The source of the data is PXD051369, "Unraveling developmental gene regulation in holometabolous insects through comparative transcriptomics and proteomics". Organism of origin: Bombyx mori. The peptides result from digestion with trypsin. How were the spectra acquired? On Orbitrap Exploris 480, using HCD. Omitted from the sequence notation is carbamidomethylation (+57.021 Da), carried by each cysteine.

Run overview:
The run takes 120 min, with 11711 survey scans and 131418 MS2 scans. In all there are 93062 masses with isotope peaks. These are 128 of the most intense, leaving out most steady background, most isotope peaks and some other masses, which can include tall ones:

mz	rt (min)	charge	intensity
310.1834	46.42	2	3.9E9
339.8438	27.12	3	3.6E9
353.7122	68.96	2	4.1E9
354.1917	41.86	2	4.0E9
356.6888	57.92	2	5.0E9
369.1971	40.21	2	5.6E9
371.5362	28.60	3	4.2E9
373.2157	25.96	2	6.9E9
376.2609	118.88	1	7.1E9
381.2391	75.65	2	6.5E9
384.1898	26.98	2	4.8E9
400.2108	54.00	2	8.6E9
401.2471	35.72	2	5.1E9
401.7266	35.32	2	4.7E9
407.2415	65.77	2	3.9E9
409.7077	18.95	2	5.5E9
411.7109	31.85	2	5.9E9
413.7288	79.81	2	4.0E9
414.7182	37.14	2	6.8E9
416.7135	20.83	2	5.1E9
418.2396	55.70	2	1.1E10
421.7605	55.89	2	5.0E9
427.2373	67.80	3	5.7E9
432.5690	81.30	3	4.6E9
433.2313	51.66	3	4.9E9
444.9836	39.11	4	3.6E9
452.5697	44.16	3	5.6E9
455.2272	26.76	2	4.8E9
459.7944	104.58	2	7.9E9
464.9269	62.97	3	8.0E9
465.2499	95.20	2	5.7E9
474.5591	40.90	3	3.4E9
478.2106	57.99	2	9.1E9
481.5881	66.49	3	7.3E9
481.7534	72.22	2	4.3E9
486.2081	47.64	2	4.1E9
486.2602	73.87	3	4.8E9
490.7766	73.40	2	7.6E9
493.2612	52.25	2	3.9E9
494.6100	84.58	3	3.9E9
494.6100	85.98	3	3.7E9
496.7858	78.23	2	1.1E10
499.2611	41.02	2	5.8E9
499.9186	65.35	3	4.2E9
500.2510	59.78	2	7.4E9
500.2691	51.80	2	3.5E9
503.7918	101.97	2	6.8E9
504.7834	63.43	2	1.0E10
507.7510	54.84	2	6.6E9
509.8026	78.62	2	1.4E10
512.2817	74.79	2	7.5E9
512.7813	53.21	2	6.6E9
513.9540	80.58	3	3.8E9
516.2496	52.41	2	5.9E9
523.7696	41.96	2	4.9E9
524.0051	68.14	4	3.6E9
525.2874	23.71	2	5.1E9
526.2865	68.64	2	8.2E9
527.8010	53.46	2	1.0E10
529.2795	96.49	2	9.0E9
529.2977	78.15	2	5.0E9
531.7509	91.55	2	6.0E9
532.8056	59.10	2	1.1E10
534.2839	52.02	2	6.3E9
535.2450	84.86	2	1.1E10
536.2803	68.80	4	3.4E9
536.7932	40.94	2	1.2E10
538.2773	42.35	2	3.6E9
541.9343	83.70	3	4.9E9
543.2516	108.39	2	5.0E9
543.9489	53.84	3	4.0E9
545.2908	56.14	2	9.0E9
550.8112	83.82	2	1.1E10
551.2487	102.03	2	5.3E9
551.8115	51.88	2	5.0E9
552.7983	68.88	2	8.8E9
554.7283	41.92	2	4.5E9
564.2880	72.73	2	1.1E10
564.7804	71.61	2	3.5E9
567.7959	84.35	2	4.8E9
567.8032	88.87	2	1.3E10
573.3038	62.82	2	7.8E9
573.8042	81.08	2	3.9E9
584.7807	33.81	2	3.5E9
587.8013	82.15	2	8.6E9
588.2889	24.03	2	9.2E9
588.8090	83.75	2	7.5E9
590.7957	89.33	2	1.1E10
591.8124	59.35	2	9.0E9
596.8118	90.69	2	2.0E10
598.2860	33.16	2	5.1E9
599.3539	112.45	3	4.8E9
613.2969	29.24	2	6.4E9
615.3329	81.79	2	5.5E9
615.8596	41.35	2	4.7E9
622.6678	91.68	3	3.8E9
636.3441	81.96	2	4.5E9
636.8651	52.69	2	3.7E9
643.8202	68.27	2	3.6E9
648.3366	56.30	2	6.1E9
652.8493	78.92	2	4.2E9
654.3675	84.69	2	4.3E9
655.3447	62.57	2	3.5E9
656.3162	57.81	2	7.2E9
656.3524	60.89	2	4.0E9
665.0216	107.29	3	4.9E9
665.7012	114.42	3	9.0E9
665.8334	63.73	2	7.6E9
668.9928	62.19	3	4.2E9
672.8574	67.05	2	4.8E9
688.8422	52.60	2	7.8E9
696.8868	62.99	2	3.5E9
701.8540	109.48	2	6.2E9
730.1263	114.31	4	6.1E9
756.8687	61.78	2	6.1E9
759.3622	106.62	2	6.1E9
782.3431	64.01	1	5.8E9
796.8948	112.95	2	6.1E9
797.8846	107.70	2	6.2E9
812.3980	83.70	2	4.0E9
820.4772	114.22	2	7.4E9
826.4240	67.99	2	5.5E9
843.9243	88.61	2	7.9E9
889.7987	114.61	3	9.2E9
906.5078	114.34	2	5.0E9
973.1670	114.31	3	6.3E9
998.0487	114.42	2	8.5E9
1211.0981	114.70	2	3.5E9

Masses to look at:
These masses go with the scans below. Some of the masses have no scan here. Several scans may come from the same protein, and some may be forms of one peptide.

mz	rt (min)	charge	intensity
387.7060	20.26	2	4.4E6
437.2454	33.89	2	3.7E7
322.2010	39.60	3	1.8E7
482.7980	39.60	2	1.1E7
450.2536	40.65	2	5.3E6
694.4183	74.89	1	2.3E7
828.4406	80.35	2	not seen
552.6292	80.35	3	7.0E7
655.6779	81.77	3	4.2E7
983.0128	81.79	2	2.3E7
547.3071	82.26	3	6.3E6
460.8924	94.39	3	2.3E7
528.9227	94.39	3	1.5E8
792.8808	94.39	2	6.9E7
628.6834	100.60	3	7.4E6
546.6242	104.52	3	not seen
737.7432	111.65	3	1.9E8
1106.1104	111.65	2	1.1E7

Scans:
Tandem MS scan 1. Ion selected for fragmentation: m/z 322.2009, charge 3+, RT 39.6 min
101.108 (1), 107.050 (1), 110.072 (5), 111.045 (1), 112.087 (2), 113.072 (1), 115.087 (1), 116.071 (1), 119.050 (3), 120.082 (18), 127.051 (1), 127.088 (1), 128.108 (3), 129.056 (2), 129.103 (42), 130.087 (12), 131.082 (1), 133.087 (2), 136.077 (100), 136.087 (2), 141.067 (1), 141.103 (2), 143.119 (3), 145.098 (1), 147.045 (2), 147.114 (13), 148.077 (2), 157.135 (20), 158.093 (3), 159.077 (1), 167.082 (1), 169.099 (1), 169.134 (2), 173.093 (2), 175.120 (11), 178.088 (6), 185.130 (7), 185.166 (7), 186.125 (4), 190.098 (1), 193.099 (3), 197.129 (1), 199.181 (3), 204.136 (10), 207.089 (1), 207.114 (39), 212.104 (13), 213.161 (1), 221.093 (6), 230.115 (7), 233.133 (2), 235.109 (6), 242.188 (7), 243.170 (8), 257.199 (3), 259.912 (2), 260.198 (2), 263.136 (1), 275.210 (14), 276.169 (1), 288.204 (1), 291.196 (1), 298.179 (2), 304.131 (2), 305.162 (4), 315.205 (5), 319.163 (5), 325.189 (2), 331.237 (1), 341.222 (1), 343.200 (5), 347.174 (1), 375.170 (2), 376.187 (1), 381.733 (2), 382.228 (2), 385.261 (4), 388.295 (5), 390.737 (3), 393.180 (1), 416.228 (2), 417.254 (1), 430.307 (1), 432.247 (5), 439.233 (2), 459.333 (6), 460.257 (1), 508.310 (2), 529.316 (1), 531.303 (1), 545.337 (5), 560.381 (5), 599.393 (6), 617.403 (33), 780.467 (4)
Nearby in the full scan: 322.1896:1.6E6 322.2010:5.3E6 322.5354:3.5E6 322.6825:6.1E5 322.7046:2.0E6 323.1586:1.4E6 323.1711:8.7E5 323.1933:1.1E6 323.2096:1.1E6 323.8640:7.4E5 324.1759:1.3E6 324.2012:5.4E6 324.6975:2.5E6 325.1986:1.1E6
Peak assignments: 147.114 y1 | 275.210 y2 | 388.295 y3 | 459.333 y4 | 560.381 y5 | 617.403 y6 | 780.467 y7 | 390.737 y7^2 | 185.130 b2 | 129.103 y1-18 | 130.087 y1-17 | 257.199 y2-18 | 599.393 y6-18 | 381.733 y7-18^2 | 382.228 y7-17^2 | 417.254 y8-18^2 | 157.135 a2 | 131.082 GT-28 internal | 141.067 GT-18 internal | 145.098 TA-28 internal | 159.077 GT internal | 173.093 TA internal | 193.099 YG-28 internal | 207.114 AY-28 internal | 212.104 GTA-18 internal | 221.093 YG internal | 230.115 GTA internal | 235.109 AY internal | 242.188 LK internal | 343.200 GTAL internal | 393.180 AYGT internal | 101.108 immonium K | 136.077 immonium Y
Peptide: LAYGTALKK [firm, 99%]
From: transketolase (692848, Q2F645)

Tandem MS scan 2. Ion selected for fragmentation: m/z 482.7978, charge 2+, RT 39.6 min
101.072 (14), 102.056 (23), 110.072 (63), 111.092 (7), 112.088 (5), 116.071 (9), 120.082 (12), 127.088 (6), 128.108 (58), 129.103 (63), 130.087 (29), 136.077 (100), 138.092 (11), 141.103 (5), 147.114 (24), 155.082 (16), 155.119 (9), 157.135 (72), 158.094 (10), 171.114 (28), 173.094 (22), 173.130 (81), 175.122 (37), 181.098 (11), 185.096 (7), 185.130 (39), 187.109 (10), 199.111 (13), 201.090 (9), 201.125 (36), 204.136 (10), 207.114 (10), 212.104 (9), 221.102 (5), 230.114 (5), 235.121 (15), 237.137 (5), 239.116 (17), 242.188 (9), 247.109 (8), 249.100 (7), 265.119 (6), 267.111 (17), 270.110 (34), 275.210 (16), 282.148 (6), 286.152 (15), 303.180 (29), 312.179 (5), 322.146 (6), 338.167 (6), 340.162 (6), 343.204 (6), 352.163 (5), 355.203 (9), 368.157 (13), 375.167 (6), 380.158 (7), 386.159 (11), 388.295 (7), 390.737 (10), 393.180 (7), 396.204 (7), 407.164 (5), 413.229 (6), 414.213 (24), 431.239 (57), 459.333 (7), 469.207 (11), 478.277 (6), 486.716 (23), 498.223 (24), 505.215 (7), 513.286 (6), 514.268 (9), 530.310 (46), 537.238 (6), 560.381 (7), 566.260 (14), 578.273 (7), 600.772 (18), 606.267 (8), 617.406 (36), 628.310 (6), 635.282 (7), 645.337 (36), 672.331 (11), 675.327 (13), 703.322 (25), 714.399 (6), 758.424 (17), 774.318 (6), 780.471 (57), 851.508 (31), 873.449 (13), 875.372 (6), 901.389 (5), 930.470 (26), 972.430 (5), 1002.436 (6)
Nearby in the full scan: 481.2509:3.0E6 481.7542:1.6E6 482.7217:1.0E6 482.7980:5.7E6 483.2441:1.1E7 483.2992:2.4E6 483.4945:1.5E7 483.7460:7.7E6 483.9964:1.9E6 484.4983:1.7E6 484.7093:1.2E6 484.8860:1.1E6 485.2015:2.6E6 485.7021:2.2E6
The same neutral mass as scan 1, at another charge and at about the same time. Shared peaks include that scan's y1, y2, y3, y4, y5, y6, y7 and y7^2.
Peak assignments: 147.114 y1 | 275.210 y2 | 388.295 y3 | 459.333 y4 | 560.381 y5 | 617.406 y6 | 780.471 y7 | 390.737 y7^2 | 851.508 y8 | 185.130 b2 | 129.103 y1-18 | 130.087 y1-17 | 157.135 a2 | 212.104 GTA-18 internal | 230.114 GTA internal | 393.180 AYGT internal | 136.077 immonium Y
Peptide: LAYGTALKK [firm, 99%]
From: transketolase (692848, Q2F645)
Apparently also in the isolation window: VTPTTHEHPGDIDVQQR/4 at m/z 483.24, with 175.122 y1 | 201.125 b2 | 303.180 y2 | 431.239 y3 | 530.310 y4 | 645.337 y5 | 758.424 y6 | 873.449 y7 | 930.470 y8

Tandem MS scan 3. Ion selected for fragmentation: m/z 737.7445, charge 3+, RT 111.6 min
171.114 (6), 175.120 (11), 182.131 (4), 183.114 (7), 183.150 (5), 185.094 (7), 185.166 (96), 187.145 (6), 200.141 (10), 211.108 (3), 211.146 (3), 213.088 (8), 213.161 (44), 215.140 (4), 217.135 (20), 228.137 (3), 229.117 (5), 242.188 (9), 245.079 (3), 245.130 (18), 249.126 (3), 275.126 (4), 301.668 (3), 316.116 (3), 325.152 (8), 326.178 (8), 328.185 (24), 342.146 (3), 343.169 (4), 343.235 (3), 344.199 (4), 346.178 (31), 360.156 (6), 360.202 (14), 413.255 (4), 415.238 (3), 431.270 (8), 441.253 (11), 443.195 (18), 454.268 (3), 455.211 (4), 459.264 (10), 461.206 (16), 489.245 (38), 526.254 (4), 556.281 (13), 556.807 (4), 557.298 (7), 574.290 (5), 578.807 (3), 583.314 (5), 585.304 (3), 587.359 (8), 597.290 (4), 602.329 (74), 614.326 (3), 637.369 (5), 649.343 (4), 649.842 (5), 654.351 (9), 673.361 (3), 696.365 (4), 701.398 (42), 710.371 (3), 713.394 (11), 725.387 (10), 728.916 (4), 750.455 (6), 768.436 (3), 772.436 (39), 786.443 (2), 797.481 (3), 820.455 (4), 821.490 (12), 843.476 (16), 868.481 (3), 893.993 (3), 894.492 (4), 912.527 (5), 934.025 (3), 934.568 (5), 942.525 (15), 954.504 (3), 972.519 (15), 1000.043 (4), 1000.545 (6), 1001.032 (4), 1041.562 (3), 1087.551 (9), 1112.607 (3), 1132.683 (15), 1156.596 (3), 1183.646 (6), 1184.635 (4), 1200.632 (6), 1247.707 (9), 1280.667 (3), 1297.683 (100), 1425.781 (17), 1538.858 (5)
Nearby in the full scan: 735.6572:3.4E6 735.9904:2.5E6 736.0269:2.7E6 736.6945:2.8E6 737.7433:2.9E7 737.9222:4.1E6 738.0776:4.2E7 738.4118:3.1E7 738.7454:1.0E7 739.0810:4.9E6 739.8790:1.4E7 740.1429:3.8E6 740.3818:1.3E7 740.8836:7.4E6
Peak assignments: 175.120 y1 | 360.202 y3 | 489.245 y4 | 602.329 y5 | 301.668 y5^2 | 701.398 y6 | 772.436 y7 | 843.476 y8 | 972.519 y9 | 1087.551 y10 | 1200.632 y11 | 1297.683 y12 | 649.343 y12^2 | 1425.781 y13 | 713.394 y13^2 | 1538.858 y14 | 820.455 y15^2 | 893.993 y16^2 | 942.525 y17^2 | 1000.043 y18^2 | 213.161 b2 | 328.185 b3 | 673.361 b6 | 786.443 b7 | 585.304 y5-17 | 954.504 y9-18 | 1280.667 y12-17 | 768.436 b7-18 | 185.166 a2 | 171.114 AV internal | 183.150 PL-28 internal | 185.094 DP-28 internal | 187.145 TI-28 internal | 211.146 PL internal | 213.088 DP internal | 215.140 TI internal | 217.135 PF-28 internal | 242.188 IK internal | 245.079 DE internal | 245.130 PF internal | 249.126 FT internal | 316.116 DEA internal | 343.235 TIK internal | 346.178 PFT internal | 360.156 DPF internal | 454.268 KPLD internal | 459.264 PFTI internal | 461.206 DPFT internal | 526.254 PLDEA internal | 587.359 PFTIK internal | 597.290 PLDEAA internal | 649.842 y12^2 iso1 | 894.492 y16^2 iso1 | 1000.545 y18^2 iso1
Peptide: VLDPFTIKPLDEAAVLENAR [firm, 99%]
From: transketolase (692848, Q2F645)

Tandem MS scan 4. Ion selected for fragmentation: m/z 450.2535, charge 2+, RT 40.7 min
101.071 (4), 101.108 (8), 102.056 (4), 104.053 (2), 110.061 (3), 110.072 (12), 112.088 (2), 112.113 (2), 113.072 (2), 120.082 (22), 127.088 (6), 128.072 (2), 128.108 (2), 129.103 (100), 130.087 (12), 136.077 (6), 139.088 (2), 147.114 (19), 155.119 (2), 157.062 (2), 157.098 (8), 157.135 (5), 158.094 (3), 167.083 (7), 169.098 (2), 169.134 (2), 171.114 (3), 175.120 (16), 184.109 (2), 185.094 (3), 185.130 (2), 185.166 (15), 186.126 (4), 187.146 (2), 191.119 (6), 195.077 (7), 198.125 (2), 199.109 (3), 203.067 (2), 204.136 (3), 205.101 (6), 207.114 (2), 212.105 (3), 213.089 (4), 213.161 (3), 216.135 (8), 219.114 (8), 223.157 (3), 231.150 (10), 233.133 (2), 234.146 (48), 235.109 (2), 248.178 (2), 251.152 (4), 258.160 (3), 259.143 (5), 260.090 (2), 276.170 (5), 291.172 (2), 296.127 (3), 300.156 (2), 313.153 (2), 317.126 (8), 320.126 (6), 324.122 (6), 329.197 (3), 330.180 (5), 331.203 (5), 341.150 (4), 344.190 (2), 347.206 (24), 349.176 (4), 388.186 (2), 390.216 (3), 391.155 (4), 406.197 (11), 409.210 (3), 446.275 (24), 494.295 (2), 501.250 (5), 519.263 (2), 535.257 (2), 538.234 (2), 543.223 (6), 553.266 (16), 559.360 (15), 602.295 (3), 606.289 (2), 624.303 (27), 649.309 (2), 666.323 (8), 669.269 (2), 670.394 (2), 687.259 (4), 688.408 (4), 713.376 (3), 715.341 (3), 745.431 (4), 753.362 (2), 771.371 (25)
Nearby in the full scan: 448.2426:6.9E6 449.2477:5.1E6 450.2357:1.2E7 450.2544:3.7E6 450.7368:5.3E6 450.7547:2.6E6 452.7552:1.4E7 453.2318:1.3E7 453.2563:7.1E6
Peak assignments: 175.120 y1 | 276.170 y2 | 347.206 y3 | 446.275 y4 | 559.360 y5 | 688.408 y6 | 745.431 y7 | 212.105 b2 | 341.150 b3 | 158.094 y1-17 | 258.160 y2-18 | 259.143 y2-17 | 329.197 y3-18 | 330.180 y3-17 | 670.394 y6-18 | 195.077 b2-17 | 324.122 b3-17 | 127.088 a1 | 184.109 a2 | 313.153 a3 | 300.156 GEL internal | 101.071 immonium Q | 102.056 immonium E | 112.088 immonium R-17
Peptide: [Delta:H(2)C(2)]-QGELVATR [good, 90%]
From: transketolase (692848, Q2F645)

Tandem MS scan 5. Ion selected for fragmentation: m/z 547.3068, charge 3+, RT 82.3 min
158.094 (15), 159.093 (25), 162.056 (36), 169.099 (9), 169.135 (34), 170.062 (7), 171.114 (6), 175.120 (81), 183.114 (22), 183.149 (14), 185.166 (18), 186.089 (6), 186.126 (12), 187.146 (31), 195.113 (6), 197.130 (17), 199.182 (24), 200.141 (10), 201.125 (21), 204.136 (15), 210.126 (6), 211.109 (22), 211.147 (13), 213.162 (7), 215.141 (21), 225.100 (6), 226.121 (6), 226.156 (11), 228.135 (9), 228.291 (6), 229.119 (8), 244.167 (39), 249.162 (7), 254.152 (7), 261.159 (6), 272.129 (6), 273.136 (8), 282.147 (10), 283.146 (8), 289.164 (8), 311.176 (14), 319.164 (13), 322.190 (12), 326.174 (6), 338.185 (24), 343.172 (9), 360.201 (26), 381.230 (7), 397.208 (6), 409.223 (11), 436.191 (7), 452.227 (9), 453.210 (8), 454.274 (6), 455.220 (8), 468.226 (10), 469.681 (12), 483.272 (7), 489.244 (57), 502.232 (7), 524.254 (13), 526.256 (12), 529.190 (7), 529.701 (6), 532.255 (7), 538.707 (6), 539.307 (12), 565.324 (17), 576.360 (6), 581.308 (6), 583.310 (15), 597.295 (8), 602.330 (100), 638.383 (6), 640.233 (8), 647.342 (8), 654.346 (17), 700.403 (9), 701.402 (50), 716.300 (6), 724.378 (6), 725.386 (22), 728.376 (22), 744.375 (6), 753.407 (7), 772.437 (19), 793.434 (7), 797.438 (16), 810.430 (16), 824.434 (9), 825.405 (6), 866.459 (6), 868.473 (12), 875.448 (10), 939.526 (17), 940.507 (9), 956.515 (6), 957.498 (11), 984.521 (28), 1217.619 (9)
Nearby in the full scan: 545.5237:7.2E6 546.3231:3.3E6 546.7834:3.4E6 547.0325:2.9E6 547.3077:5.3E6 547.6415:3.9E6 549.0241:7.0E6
Compared with scan 3, this peptide measures about 571.31 Da lighter. Recurring here: scan 3's y1, y3, y4, y5, y6 and y7.
Peak assignments: 175.120 y1 | 360.201 y3 | 489.244 y4 | 602.330 y5 | 701.402 y6 | 772.437 y7 | 215.141 b2 | 797.438 b7 | 939.526 b9 | 158.094 y1-17 | 343.172 y3-17 | 197.130 b2-18 | 187.146 a2 | 326.174 PLD internal | 455.220 PLDE internal | 526.256 PLDEA internal | 597.295 PLDEAA internal
Peptide: TIKPLDEAAVLENAR [firm, 99%]
From: transketolase (692848, Q2F645)

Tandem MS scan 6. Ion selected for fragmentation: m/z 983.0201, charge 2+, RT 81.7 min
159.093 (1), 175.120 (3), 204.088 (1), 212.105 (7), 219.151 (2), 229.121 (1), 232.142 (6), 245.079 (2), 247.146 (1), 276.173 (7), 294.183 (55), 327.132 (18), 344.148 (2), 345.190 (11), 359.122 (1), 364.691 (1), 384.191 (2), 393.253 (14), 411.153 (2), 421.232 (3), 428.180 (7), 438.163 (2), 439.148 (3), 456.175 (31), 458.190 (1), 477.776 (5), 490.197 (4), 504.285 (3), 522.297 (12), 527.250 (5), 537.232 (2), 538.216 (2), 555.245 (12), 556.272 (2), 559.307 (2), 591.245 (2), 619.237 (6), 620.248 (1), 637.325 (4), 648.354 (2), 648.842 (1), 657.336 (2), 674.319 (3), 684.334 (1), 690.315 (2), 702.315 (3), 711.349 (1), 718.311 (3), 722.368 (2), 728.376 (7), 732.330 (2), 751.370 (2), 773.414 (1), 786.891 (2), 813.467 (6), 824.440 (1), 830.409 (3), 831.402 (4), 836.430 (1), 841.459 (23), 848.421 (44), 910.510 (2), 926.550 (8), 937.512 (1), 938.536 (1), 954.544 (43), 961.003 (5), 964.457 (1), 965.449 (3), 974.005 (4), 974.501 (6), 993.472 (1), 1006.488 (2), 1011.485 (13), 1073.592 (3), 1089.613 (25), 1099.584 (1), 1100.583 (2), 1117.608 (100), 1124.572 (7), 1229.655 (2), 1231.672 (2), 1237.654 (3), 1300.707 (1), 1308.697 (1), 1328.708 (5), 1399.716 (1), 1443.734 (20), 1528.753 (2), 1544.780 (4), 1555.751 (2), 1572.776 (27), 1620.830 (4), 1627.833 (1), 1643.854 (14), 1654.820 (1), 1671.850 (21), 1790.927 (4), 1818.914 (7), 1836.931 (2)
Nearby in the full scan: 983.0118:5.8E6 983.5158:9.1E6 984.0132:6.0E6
Peak assignments: 294.183 y2 | 393.253 y3 | 522.297 y4 | 637.325 y5 | 751.370 y6 | 848.421 y7 | 1011.485 y8 | 1124.572 y9 | 1237.654 y10 | 1308.697 y11 | 1620.830 y14 | 345.190 b3 | 657.336 b6 | 728.376 b7 | 841.459 b8 | 421.232 b8^2 | 954.544 b9 | 477.776 b9^2 | 1117.608 b10 | 559.307 b10^2 | 1328.708 b12 | 1443.734 b13 | 722.368 b13^2 | 1572.776 b14 | 786.891 b14^2 | 1671.850 b15 | 836.430 b15^2 | 1818.914 b16 | 276.173 y2-18 | 504.285 y4-18 | 830.409 y7-18 | 831.402 y7-17 | 993.472 y8-18 | 711.349 b7-17 | 824.440 b8-17 | 937.512 b9-17 | 1100.583 b10-17 | 1555.751 b14-17 | 1654.820 b15-17 | 813.467 a8 | 926.550 a9 | 1089.613 a10 | 1300.707 a12 | 1544.780 a14 | 1643.854 a15 | 1790.927 a16 | 974.005 prec-18^2 | 974.501 prec-17^2 | 212.105 PN internal | 219.151 VF-28 internal | 229.121 EV internal | 245.079 DE internal | 247.146 VF internal | 327.132 PND internal | 344.148 DEV internal | 359.122 NDE internal | 384.191 PNTA internal | 456.175 PNDE internal | 458.190 NDEV internal | 490.197 YPND internal | 555.245 PNDEV internal | 702.315 PNDEVF internal
Peptide: TSRPNTAILYPNDEVFK [good, 90%]
From: transketolase (692848, Q2F645)

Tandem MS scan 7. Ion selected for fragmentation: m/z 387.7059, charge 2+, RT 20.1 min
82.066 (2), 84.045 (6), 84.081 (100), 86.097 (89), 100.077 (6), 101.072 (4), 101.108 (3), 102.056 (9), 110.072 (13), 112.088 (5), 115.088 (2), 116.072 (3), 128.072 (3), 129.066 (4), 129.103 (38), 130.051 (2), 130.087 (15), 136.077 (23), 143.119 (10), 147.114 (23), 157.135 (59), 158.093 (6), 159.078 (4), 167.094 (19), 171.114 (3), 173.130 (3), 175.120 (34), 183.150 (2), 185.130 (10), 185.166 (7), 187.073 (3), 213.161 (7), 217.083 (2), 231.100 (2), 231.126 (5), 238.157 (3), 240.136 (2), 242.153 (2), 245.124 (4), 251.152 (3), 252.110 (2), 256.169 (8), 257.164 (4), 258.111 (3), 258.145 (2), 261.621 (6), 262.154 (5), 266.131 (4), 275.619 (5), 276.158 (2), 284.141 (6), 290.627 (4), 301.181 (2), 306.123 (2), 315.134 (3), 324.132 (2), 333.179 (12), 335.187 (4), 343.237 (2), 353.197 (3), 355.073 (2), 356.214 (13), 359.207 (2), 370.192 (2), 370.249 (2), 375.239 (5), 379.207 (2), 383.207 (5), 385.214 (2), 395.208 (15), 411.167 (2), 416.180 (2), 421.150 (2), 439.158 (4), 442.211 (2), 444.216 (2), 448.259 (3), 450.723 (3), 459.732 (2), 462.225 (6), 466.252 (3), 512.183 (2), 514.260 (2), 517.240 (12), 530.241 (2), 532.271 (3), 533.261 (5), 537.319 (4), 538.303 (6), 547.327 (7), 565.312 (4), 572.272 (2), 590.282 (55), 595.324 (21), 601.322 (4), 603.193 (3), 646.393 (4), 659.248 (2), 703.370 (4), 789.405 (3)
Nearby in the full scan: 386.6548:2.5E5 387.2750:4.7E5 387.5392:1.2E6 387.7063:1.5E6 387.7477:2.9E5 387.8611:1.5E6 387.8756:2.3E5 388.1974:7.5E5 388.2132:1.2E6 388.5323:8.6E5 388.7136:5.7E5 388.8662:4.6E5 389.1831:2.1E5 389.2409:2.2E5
Peak assignments: 147.114 y1 | 276.158 y2 | 333.179 y3 | 462.225 y4 | 533.261 y5 | 590.282 y6 | 703.370 y7 | 185.130 b2 | 242.153 b3 | 129.103 y1-18 | 130.087 y1-17 | 258.145 y2-18 | 444.216 y4-18 | 572.272 y6-18 | 157.135 a2 | 258.111 GAE internal | 315.134 GAEG internal | 84.045 immonium E-18 | 84.081 immonium K-17 | 86.097 immonium L/I | 101.108 immonium K | 102.056 immonium E
Peptide: ALGAEGEK [firm, 99%]
From: transketolase (692848, Q2F645)

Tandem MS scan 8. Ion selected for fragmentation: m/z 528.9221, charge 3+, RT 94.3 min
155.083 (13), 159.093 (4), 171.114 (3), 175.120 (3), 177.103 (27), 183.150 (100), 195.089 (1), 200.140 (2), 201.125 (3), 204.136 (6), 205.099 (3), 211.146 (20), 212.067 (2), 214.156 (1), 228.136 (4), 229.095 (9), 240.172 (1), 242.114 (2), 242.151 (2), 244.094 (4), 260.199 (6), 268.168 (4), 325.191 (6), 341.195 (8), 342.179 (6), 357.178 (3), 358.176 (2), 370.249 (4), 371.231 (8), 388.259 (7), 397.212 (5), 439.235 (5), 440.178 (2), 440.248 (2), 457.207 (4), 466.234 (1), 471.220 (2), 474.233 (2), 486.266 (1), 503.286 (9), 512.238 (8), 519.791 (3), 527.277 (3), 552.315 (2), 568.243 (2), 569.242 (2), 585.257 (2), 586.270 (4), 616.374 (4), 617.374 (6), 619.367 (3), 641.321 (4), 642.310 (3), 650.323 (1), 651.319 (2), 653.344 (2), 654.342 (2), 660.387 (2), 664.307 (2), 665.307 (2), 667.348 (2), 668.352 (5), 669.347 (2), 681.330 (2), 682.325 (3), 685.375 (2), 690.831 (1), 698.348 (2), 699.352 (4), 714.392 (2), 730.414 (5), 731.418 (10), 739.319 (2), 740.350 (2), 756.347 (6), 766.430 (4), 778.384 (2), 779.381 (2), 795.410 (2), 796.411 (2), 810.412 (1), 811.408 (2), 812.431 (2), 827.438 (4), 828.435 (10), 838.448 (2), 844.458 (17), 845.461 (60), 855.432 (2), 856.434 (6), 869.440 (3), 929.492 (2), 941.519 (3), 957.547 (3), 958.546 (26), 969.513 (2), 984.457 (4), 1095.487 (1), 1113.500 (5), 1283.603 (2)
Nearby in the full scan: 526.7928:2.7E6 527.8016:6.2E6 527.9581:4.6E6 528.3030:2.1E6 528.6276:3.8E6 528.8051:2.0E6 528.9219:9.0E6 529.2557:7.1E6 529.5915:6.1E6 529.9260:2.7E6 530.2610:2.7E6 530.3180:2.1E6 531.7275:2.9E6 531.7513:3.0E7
Peak assignments: 204.136 y2 | 341.195 y3 | 527.277 y4 | 641.321 y5 | 756.347 y6 | 869.440 y7 | 984.457 y8 | 1113.500 y9 | 1283.603 y11 | 642.310 y11^2 | 690.831 y12^2 | 205.099 b2 | 739.319 y6-17 | 1095.487 y9-18 | 682.325 y12-17^2 | 811.408 b8-18 | 177.103 a2 | 159.093 immonium W
Peptide: GFPGIEDLDNWHGK [firm, 99%]
From: transketolase (692848, Q2F645)

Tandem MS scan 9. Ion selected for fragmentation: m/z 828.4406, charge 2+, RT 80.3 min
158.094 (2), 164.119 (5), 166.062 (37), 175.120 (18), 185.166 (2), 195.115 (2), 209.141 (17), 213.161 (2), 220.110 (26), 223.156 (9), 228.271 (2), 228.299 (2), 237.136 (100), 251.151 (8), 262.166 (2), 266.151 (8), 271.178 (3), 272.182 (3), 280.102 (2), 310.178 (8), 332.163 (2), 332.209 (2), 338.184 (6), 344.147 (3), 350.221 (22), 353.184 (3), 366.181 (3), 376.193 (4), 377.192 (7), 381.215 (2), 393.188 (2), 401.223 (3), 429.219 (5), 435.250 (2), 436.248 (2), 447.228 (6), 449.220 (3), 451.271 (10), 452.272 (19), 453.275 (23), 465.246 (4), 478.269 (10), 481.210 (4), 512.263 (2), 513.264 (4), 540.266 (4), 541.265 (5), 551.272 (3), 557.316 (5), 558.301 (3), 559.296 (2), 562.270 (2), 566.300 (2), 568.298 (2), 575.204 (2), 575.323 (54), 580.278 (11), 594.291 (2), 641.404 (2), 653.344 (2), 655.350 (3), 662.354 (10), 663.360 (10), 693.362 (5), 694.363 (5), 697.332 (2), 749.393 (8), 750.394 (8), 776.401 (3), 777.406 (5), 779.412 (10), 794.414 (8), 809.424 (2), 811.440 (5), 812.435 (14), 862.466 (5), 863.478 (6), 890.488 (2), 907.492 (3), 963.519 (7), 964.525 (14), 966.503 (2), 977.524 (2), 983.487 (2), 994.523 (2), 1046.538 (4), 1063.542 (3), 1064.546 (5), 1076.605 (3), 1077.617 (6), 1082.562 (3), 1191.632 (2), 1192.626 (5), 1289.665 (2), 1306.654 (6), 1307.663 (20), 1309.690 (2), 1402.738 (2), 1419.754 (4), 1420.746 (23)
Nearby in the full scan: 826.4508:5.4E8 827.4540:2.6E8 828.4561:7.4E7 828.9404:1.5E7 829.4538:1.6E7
Peak assignments: 310.178 y2 | 381.215 y3 | 478.269 y4 | 575.323 y5 | 662.354 y6 | 749.393 y7 | 862.466 y8 | 963.519 y9 | 1076.605 y10 | 1191.632 y11 | 1306.654 y12 | 1419.754 y13 | 237.136 b2 | 350.221 b3 | 465.246 b4 | 580.278 b5 | 693.362 b6 | 794.414 b7 | 907.492 b8 | 994.523 b9 | 558.301 y5-17 | 332.209 b3-18 | 562.270 b5-18 | 776.401 b7-18 | 1063.542 b10-18 | 209.141 a2 | 195.115 PP internal | 223.156 HI-28 internal | 251.151 HI internal | 266.151 PPA internal | 332.163 PAY internal | 344.147 IDD internal | 353.184 SPPA internal | 366.181 HID internal | 429.219 PPAY internal | 481.210 HIDD internal
Peptide: VHIDDITLSSPPAYK [firm, 99%]
From: transketolase (692848, Q2F645)

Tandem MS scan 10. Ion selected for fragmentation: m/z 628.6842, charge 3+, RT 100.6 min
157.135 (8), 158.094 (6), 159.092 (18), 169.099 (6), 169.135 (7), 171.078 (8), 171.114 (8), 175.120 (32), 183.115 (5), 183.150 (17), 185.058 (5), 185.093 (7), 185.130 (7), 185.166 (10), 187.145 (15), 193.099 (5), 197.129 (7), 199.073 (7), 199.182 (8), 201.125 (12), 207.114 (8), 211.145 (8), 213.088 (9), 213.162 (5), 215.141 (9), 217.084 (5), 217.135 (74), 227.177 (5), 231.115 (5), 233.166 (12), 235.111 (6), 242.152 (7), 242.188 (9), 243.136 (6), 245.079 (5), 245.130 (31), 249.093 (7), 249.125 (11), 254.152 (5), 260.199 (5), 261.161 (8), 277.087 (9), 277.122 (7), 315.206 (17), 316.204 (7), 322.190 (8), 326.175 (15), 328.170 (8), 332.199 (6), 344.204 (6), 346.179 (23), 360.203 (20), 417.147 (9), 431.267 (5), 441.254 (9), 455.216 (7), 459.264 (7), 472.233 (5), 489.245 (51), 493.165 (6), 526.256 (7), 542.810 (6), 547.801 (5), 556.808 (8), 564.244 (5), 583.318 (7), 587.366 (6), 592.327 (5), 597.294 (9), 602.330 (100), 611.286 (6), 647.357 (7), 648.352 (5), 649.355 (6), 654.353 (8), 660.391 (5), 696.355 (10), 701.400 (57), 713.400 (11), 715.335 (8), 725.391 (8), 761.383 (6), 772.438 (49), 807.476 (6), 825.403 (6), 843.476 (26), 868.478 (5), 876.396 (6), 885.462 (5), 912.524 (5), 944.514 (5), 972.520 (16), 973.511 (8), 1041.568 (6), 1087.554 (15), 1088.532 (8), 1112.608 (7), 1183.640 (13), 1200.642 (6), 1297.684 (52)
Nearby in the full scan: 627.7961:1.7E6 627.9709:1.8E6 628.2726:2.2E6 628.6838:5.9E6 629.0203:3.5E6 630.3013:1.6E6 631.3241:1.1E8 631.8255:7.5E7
Against scan 5, the neutral mass is about 244.13 Da heavier. Shared peaks include scan 5's y1, y3, y4, y5, y6 and y7. Shifted by that mass: that scan's b2 to 459.264 (b4 here), b7 to 1041.568 (b9 here), b9 to 1183.640 (b11 here).
Peak assignments: 175.120 y1 | 360.203 y3 | 489.245 y4 | 602.330 y5 | 701.400 y6 | 772.438 y7 | 843.476 y8 | 972.520 y9 | 1087.554 y10 | 1200.642 y11 | 1297.684 y12 | 713.400 y13^2 | 245.130 b2 | 346.179 b3 | 459.264 b4 | 587.366 b5 | 912.524 b8 | 1041.568 b9 | 1112.608 b10 | 556.808 b10^2 | 1183.640 b11 | 592.327 b11^2 | 158.094 y1-17 | 328.170 b3-18 | 441.254 b4-18 | 547.801 b10-18^2 | 583.318 b11-18^2 | 217.135 a2 | 431.267 a4 | 171.114 AV internal | 183.150 PL-28 internal | 185.166 VL-28 internal | 187.145 TI-28 internal | 197.129 TI-18 internal | 211.145 PL internal | 213.162 VL internal | 215.141 TI internal | 217.084 DE-28 internal | 231.115 FT-18 internal | 242.152 AAV internal | 242.188 IK internal | 243.136 LE internal | 245.079 DE internal | 249.125 FT internal | 326.175 PLD internal | 455.216 PLDE internal | 526.256 PLDEA internal | 597.294 PLDEAA internal
Peptide: PFTIKPLDEAAVLENAR [firm, 99%]
From: transketolase (692848, Q2F645)

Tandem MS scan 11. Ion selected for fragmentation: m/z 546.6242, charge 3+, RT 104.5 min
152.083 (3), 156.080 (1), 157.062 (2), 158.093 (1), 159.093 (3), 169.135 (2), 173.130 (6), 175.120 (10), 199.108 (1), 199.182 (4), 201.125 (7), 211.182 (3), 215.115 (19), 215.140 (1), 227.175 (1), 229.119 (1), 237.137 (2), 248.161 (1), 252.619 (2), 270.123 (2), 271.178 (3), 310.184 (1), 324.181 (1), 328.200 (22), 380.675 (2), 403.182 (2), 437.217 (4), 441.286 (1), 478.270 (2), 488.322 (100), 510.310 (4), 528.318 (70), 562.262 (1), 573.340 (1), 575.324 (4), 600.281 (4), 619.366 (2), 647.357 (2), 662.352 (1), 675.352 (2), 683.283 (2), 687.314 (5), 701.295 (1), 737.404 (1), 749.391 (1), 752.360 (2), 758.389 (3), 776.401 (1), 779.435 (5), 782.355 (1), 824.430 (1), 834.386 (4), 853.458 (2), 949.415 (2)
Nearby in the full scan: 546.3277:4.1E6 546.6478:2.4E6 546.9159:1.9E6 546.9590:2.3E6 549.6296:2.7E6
Peak assignments: 478.270 y4 | 575.324 y5 | 662.352 y6 | 749.391 y7 | 237.137 b2 | 562.262 b5 | 675.352 b6 | 776.401 b7 | 215.115 b4-18^2 | 758.389 b7-18 | 647.357 a6
Peptide: VHID[Dehydrated]DITLSSPPAYK [speculative, 20%]; alternatively VHIDD[Dehydrated]ITLSSPPAYK [speculative, 20%]; alternatively another sequence or form [tentative, 60%]
Positional isomers that this scan does not fully resolve.
From: transketolase (692848, Q2F645), if the peptide is right

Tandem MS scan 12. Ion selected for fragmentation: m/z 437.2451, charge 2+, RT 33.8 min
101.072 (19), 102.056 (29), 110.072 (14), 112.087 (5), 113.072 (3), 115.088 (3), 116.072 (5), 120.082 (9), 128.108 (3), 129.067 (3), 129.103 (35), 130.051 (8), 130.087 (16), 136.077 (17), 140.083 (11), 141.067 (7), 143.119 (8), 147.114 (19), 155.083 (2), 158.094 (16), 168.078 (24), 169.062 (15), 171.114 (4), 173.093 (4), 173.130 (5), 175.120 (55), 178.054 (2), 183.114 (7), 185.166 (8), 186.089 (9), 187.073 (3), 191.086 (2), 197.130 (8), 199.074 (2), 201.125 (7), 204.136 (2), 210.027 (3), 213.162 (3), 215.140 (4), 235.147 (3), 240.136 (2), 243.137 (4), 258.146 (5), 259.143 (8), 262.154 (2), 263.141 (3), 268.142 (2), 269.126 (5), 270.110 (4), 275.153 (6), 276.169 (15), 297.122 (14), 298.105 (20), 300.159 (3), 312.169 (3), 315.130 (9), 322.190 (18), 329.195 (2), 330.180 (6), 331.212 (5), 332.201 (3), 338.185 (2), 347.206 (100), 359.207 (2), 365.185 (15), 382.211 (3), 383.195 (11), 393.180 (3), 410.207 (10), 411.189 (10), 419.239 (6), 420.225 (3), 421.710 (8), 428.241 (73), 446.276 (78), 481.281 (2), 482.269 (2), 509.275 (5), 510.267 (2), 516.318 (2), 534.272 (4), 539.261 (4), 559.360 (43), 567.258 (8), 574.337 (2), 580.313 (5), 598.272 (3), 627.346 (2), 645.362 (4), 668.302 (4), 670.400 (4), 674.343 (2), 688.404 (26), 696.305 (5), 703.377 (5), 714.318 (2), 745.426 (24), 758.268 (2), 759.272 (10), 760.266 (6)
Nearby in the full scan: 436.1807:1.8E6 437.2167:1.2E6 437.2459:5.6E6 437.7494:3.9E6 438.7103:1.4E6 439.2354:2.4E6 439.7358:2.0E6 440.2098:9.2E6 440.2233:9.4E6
Relative to scan 4, the neutral mass is about 26.02 Da lighter. Recurring here: that scan's y1, y2, y3, y4, y5, y6 and y7. Moved by the same mass: that scan's b2 to 186.089, b3 to 315.130.
Peak assignments: 175.120 y1 | 276.169 y2 | 347.206 y3 | 446.276 y4 | 559.360 y5 | 688.404 y6 | 745.426 y7 | 186.089 b2 | 315.130 b3 | 259.143 y2-17 | 329.195 y3-18 | 330.180 y3-17 | 670.400 y6-18 | 168.078 b2-18 | 169.062 b2-17 | 297.122 b3-18 | 298.105 b3-17 | 410.207 b4-18 | 411.189 b4-17 | 509.275 b5-18 | 580.313 b6-18 | 101.072 a1 | 158.094 a2 | 428.241 prec-18^2 | 143.119 VA-28 internal | 155.083 AT-18 internal | 171.114 VA internal | 173.093 AT internal | 185.166 LV-28 internal | 187.073 GE internal | 213.162 LV internal | 215.140 EL-28 internal | 243.137 EL internal | 300.159 GEL internal | 102.056 immonium E | 112.087 immonium R-17
Peptide: QGELVATR [firm, 99%]
From: transketolase (692848, Q2F645)

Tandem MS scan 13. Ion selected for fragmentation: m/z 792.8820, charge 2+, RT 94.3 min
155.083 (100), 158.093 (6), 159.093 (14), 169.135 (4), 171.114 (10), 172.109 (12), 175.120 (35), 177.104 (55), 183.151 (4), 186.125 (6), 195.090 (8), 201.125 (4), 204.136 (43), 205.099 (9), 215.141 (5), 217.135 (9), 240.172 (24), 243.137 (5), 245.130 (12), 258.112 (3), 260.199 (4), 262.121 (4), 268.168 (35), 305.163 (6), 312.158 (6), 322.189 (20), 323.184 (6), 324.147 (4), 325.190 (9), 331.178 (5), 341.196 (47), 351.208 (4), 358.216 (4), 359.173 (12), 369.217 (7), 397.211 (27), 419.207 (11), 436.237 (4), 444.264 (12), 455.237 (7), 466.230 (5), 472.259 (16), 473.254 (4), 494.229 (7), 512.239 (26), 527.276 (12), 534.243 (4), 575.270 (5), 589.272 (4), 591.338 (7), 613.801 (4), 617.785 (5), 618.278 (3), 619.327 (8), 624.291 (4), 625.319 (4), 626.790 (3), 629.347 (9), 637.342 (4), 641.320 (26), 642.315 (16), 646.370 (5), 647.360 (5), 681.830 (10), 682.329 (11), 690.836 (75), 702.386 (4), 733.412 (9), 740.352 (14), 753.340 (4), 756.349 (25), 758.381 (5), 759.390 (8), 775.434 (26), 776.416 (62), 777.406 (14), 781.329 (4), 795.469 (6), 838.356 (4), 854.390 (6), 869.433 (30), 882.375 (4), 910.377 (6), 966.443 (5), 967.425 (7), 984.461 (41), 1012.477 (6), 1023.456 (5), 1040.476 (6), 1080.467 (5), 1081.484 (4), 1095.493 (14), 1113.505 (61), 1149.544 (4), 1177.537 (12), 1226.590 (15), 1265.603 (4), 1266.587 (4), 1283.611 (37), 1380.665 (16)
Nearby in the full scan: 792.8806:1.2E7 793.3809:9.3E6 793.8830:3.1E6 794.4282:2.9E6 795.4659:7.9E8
The same neutral mass as scan 8, in a different charge state and at about the same time. Recurring here: that scan's y5, y6, y7, y8, y9, y11, y11^2 and y12^2.
Peak assignments: 204.136 y2 | 341.196 y3 | 527.276 y4 | 641.320 y5 | 756.349 y6 | 869.433 y7 | 984.461 y8 | 1113.505 y9 | 1226.590 y10 | 613.801 y10^2 | 1283.611 y11 | 642.315 y11^2 | 1380.665 y12 | 690.836 y12^2 | 205.099 b2 | 359.173 b4 | 472.259 b5 | 186.125 y2-18 | 323.184 y3-18 | 624.291 y5-17 | 966.443 y8-18 | 1095.493 y9-18 | 1265.603 y11-18 | 1266.587 y11-17 | 681.830 y12-18^2 | 682.329 y12-17^2 | 1040.476 b10-18 | 177.104 a2 | 331.178 a4 | 444.264 a5 | 155.083 PG internal | 171.114 GI internal | 195.090 HG internal | 215.141 IE-28 internal | 217.135 FP-28 internal | 243.137 IE internal | 245.130 FP internal | 268.168 PGI internal | 324.147 WH internal | 397.211 PGIE internal | 512.239 PGIED internal | 159.093 immonium W
Peptide: GFPGIEDLDNWHGK [firm, 99%]
From: transketolase (692848, Q2F645)

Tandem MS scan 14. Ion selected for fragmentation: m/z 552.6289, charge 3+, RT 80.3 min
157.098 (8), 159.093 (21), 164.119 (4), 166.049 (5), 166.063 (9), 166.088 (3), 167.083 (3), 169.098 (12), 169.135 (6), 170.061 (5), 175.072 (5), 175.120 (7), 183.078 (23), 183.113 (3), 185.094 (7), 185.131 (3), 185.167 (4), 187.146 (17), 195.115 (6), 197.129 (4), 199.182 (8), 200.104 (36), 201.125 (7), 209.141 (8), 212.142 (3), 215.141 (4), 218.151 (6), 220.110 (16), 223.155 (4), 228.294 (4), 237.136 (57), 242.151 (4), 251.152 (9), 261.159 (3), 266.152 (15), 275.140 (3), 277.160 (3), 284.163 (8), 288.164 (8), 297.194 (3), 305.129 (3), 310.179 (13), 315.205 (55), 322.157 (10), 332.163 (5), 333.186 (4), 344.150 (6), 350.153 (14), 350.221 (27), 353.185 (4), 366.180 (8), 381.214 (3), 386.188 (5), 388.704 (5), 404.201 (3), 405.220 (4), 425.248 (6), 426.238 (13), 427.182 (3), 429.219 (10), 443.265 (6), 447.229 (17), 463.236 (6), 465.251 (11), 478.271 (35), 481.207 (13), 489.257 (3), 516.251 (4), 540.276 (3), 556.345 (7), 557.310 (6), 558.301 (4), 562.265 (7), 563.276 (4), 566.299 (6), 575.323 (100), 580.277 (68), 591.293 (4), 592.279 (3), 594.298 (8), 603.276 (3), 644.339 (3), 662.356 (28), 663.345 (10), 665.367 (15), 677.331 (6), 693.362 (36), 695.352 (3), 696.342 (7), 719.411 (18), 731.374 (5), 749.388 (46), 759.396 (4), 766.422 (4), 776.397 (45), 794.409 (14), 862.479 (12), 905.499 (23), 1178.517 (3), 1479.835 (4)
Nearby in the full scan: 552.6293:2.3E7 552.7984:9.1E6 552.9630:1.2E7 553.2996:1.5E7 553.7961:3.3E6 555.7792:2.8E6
Same neutral mass as scan 9, in a different charge state and at about the same time. Shared peaks include scan 9's b7, y2, y3, y4, y5, y6, y7 and y8.
Peak assignments: 310.179 y2 | 381.214 y3 | 478.271 y4 | 575.323 y5 | 288.164 y5^2 | 662.356 y6 | 749.388 y7 | 862.479 y8 | 237.136 b2 | 350.221 b3 | 465.251 b4 | 580.277 b5 | 693.362 b6 | 794.409 b7 | 558.301 y5-17 | 644.339 y6-18 | 731.374 y7-18 | 562.265 b5-18 | 776.397 b7-18 | 388.704 b7-18^2 | 209.141 a2 | 665.367 a6 | 157.098 SP-28 internal | 167.083 SP-18 internal | 169.098 PA internal | 175.072 SS internal | 183.113 LS-18 internal | 185.094 SP internal | 187.146 IT-28 internal | 195.115 PP internal | 197.129 IT-18 internal | 201.125 LS internal | 215.141 IT internal | 223.155 HI-28 internal | 251.152 HI internal | 266.152 PPA internal | 332.163 PAY internal | 344.150 IDD internal | 353.185 SPPA internal | 366.180 HID internal | 429.219 PPAY internal | 481.207 HIDD internal
Peptide: VHIDDITLSSPPAYK [firm, 99%]
From: transketolase (692848, Q2F645)
Apparently also in the isolation window: AQWYLQPAK/2 at m/z 552.80, with 200.104 b2 | 218.151 y2 | 315.205 y3 | 386.188 b3 | 443.265 y4 | 719.411 y6 | 905.499 y7

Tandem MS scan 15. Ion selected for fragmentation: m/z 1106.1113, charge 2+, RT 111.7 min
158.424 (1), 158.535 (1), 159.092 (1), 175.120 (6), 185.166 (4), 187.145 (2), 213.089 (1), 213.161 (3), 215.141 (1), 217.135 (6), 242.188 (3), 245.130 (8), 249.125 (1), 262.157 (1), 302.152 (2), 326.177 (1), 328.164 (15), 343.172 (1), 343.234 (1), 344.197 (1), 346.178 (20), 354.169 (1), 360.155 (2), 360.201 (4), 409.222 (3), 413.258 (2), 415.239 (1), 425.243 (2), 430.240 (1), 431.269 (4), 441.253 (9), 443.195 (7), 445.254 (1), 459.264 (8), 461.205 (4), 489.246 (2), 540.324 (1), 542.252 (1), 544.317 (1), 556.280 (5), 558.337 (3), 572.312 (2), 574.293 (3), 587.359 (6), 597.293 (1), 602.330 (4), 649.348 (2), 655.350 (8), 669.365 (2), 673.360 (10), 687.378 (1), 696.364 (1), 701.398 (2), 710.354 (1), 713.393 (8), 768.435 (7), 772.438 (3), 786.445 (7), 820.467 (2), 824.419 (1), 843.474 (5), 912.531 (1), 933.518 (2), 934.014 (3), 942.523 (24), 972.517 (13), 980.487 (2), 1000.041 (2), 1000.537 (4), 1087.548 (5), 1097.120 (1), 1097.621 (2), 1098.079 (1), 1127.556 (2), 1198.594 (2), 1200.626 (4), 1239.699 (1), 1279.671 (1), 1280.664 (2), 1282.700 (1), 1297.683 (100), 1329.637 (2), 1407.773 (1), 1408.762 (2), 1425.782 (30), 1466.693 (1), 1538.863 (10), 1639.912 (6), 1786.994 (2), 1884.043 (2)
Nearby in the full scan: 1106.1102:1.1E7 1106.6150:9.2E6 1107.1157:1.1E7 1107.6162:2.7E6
The same neutral mass as scan 3, at another charge and at about the same time. Shared peaks include scan 3's y12, y12^2, y13, y13^2, y14, y15^2, y17^2 and y18^2.
Peak assignments: 175.120 y1 | 360.201 y3 | 489.246 y4 | 602.330 y5 | 701.398 y6 | 772.438 y7 | 843.474 y8 | 972.517 y9 | 1087.548 y10 | 1200.626 y11 | 1297.683 y12 | 649.348 y12^2 | 1425.782 y13 | 713.393 y13^2 | 1538.863 y14 | 1639.912 y15 | 820.467 y15^2 | 1786.994 y16 | 1884.043 y17 | 942.523 y17^2 | 1000.041 y18^2 | 213.161 b2 | 425.243 b4 | 572.312 b5 | 673.360 b6 | 786.445 b7 | 1239.699 b11 | 343.172 y3-17 | 1279.671 y12-18 | 1280.664 y12-17 | 1407.773 y13-18 | 1408.762 y13-17 | 933.518 y17-18^2 | 934.014 y17-17^2 | 655.350 b6-18 | 768.435 b7-18 | 185.166 a2 | 544.317 a5 | 187.145 TI-28 internal | 213.089 DP internal | 215.141 TI internal | 217.135 PF-28 internal | 242.188 IK internal | 245.130 PF internal | 249.125 FT internal | 343.234 TIK internal | 346.178 PFT internal | 360.155 DPF internal | 459.264 PFTI internal | 461.205 DPFT internal | 587.359 PFTIK internal | 597.293 PLDEAA internal | 1000.537 y18^2 iso1
Peptide: VLDPFTIKPLDEAAVLENAR [firm, 99%]
From: transketolase (692848, Q2F645)

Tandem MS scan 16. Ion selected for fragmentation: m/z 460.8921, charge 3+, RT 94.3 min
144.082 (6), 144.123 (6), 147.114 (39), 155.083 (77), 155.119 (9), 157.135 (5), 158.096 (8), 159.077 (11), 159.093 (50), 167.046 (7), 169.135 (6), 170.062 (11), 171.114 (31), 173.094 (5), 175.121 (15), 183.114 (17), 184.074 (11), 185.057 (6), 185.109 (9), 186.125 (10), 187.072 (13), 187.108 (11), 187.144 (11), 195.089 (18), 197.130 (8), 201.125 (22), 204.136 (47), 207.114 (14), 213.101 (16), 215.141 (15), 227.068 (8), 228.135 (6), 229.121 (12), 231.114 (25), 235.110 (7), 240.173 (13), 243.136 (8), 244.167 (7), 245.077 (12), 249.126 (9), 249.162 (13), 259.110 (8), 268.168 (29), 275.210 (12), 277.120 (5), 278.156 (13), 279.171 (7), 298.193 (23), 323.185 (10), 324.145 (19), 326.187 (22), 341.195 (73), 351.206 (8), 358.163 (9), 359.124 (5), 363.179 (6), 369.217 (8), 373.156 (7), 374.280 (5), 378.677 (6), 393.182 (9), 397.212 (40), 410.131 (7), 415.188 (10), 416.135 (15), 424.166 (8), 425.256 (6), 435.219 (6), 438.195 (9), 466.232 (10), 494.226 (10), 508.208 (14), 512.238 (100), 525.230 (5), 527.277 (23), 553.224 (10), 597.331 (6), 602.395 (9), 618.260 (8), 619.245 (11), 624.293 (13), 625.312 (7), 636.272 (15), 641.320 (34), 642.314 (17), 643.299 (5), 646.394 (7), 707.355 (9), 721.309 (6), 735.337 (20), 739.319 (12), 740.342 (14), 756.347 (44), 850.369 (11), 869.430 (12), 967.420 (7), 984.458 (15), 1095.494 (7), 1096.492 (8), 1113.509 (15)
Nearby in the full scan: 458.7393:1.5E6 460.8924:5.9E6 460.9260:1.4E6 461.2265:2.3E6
Compared with scan 8, this peptide measures about 204.09 Da lighter. The two peak together, so the shorter may have broken off the longer in the ion source. The peaks in common include that scan's y3, y4, y5, y6, y7, y8, y9 and y11^2.
Peak assignments: 147.114 y1 | 204.136 y2 | 341.195 y3 | 527.277 y4 | 641.320 y5 | 756.347 y6 | 378.677 y6^2 | 869.430 y7 | 435.219 y7^2 | 984.458 y8 | 1113.509 y9 | 642.314 y11^2 | 155.083 b2 | 268.168 b3 | 397.212 b4 | 512.238 b5 | 186.125 y2-18 | 187.108 y2-17 | 323.185 y3-18 | 624.293 y5-17 | 739.319 y6-17 | 1095.494 y9-18 | 494.226 b5-18 | 240.173 a3 | 369.217 a4 | 171.114 GI internal | 195.089 HG internal | 201.125 DL-28 internal | 215.141 IE-28 internal | 227.068 ED-18 internal | 229.121 DL internal | 243.136 IE internal | 245.077 ED internal | 324.145 WH internal | 358.163 IED internal | 415.188 GIED internal | 159.093 immonium W | 1096.492 y9-18 iso1
Peptide: PGIEDLDNWHGK [firm, 99%]
From: transketolase (692848, Q2F645)

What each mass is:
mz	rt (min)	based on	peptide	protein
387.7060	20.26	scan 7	ALGAEGEK	transketolase (Q2F645)
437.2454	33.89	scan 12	QGELVATR	transketolase (Q2F645)
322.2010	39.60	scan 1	LAYGTALKK	transketolase (Q2F645)
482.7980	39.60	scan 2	LAYGTALKK	transketolase (Q2F645)
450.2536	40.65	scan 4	[Delta:H(2)C(2)]-QGELVATR	transketolase (Q2F645)
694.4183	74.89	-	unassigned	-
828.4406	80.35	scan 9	VHIDDITLSSPPAYK	transketolase (Q2F645)
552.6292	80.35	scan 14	VHIDDITLSSPPAYK	transketolase (Q2F645)
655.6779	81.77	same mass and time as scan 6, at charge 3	TSRPNTAILYPNDEVFK	transketolase (Q2F645)
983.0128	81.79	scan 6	TSRPNTAILYPNDEVFK	transketolase (Q2F645)
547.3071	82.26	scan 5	TIKPLDEAAVLENAR	transketolase (Q2F645)
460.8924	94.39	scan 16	PGIEDLDNWHGK	transketolase (Q2F645)
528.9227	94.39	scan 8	GFPGIEDLDNWHGK	transketolase (Q2F645)
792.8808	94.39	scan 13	GFPGIEDLDNWHGK	transketolase (Q2F645)
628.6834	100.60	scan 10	PFTIKPLDEAAVLENAR	transketolase (Q2F645)
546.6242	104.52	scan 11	VHID[Dehydrated]DITLSSPPAYK (only a guess)	transketolase (Q2F645), if the peptide is right
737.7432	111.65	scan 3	VLDPFTIKPLDEAAVLENAR	transketolase (Q2F645)
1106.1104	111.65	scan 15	VLDPFTIKPLDEAAVLENAR	transketolase (Q2F645)

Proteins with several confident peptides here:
- Scans 1, 2, 3, 4, 5, 6, 7, 8, 9, 10, 12, 13, 14, 15 and 16: 10 peptides of transketolase (692848, Q2F645). These scans cover residues 247-268, 296-327, 472-488 and 531-550 of its 622 residues. Scan 11 may belong here too.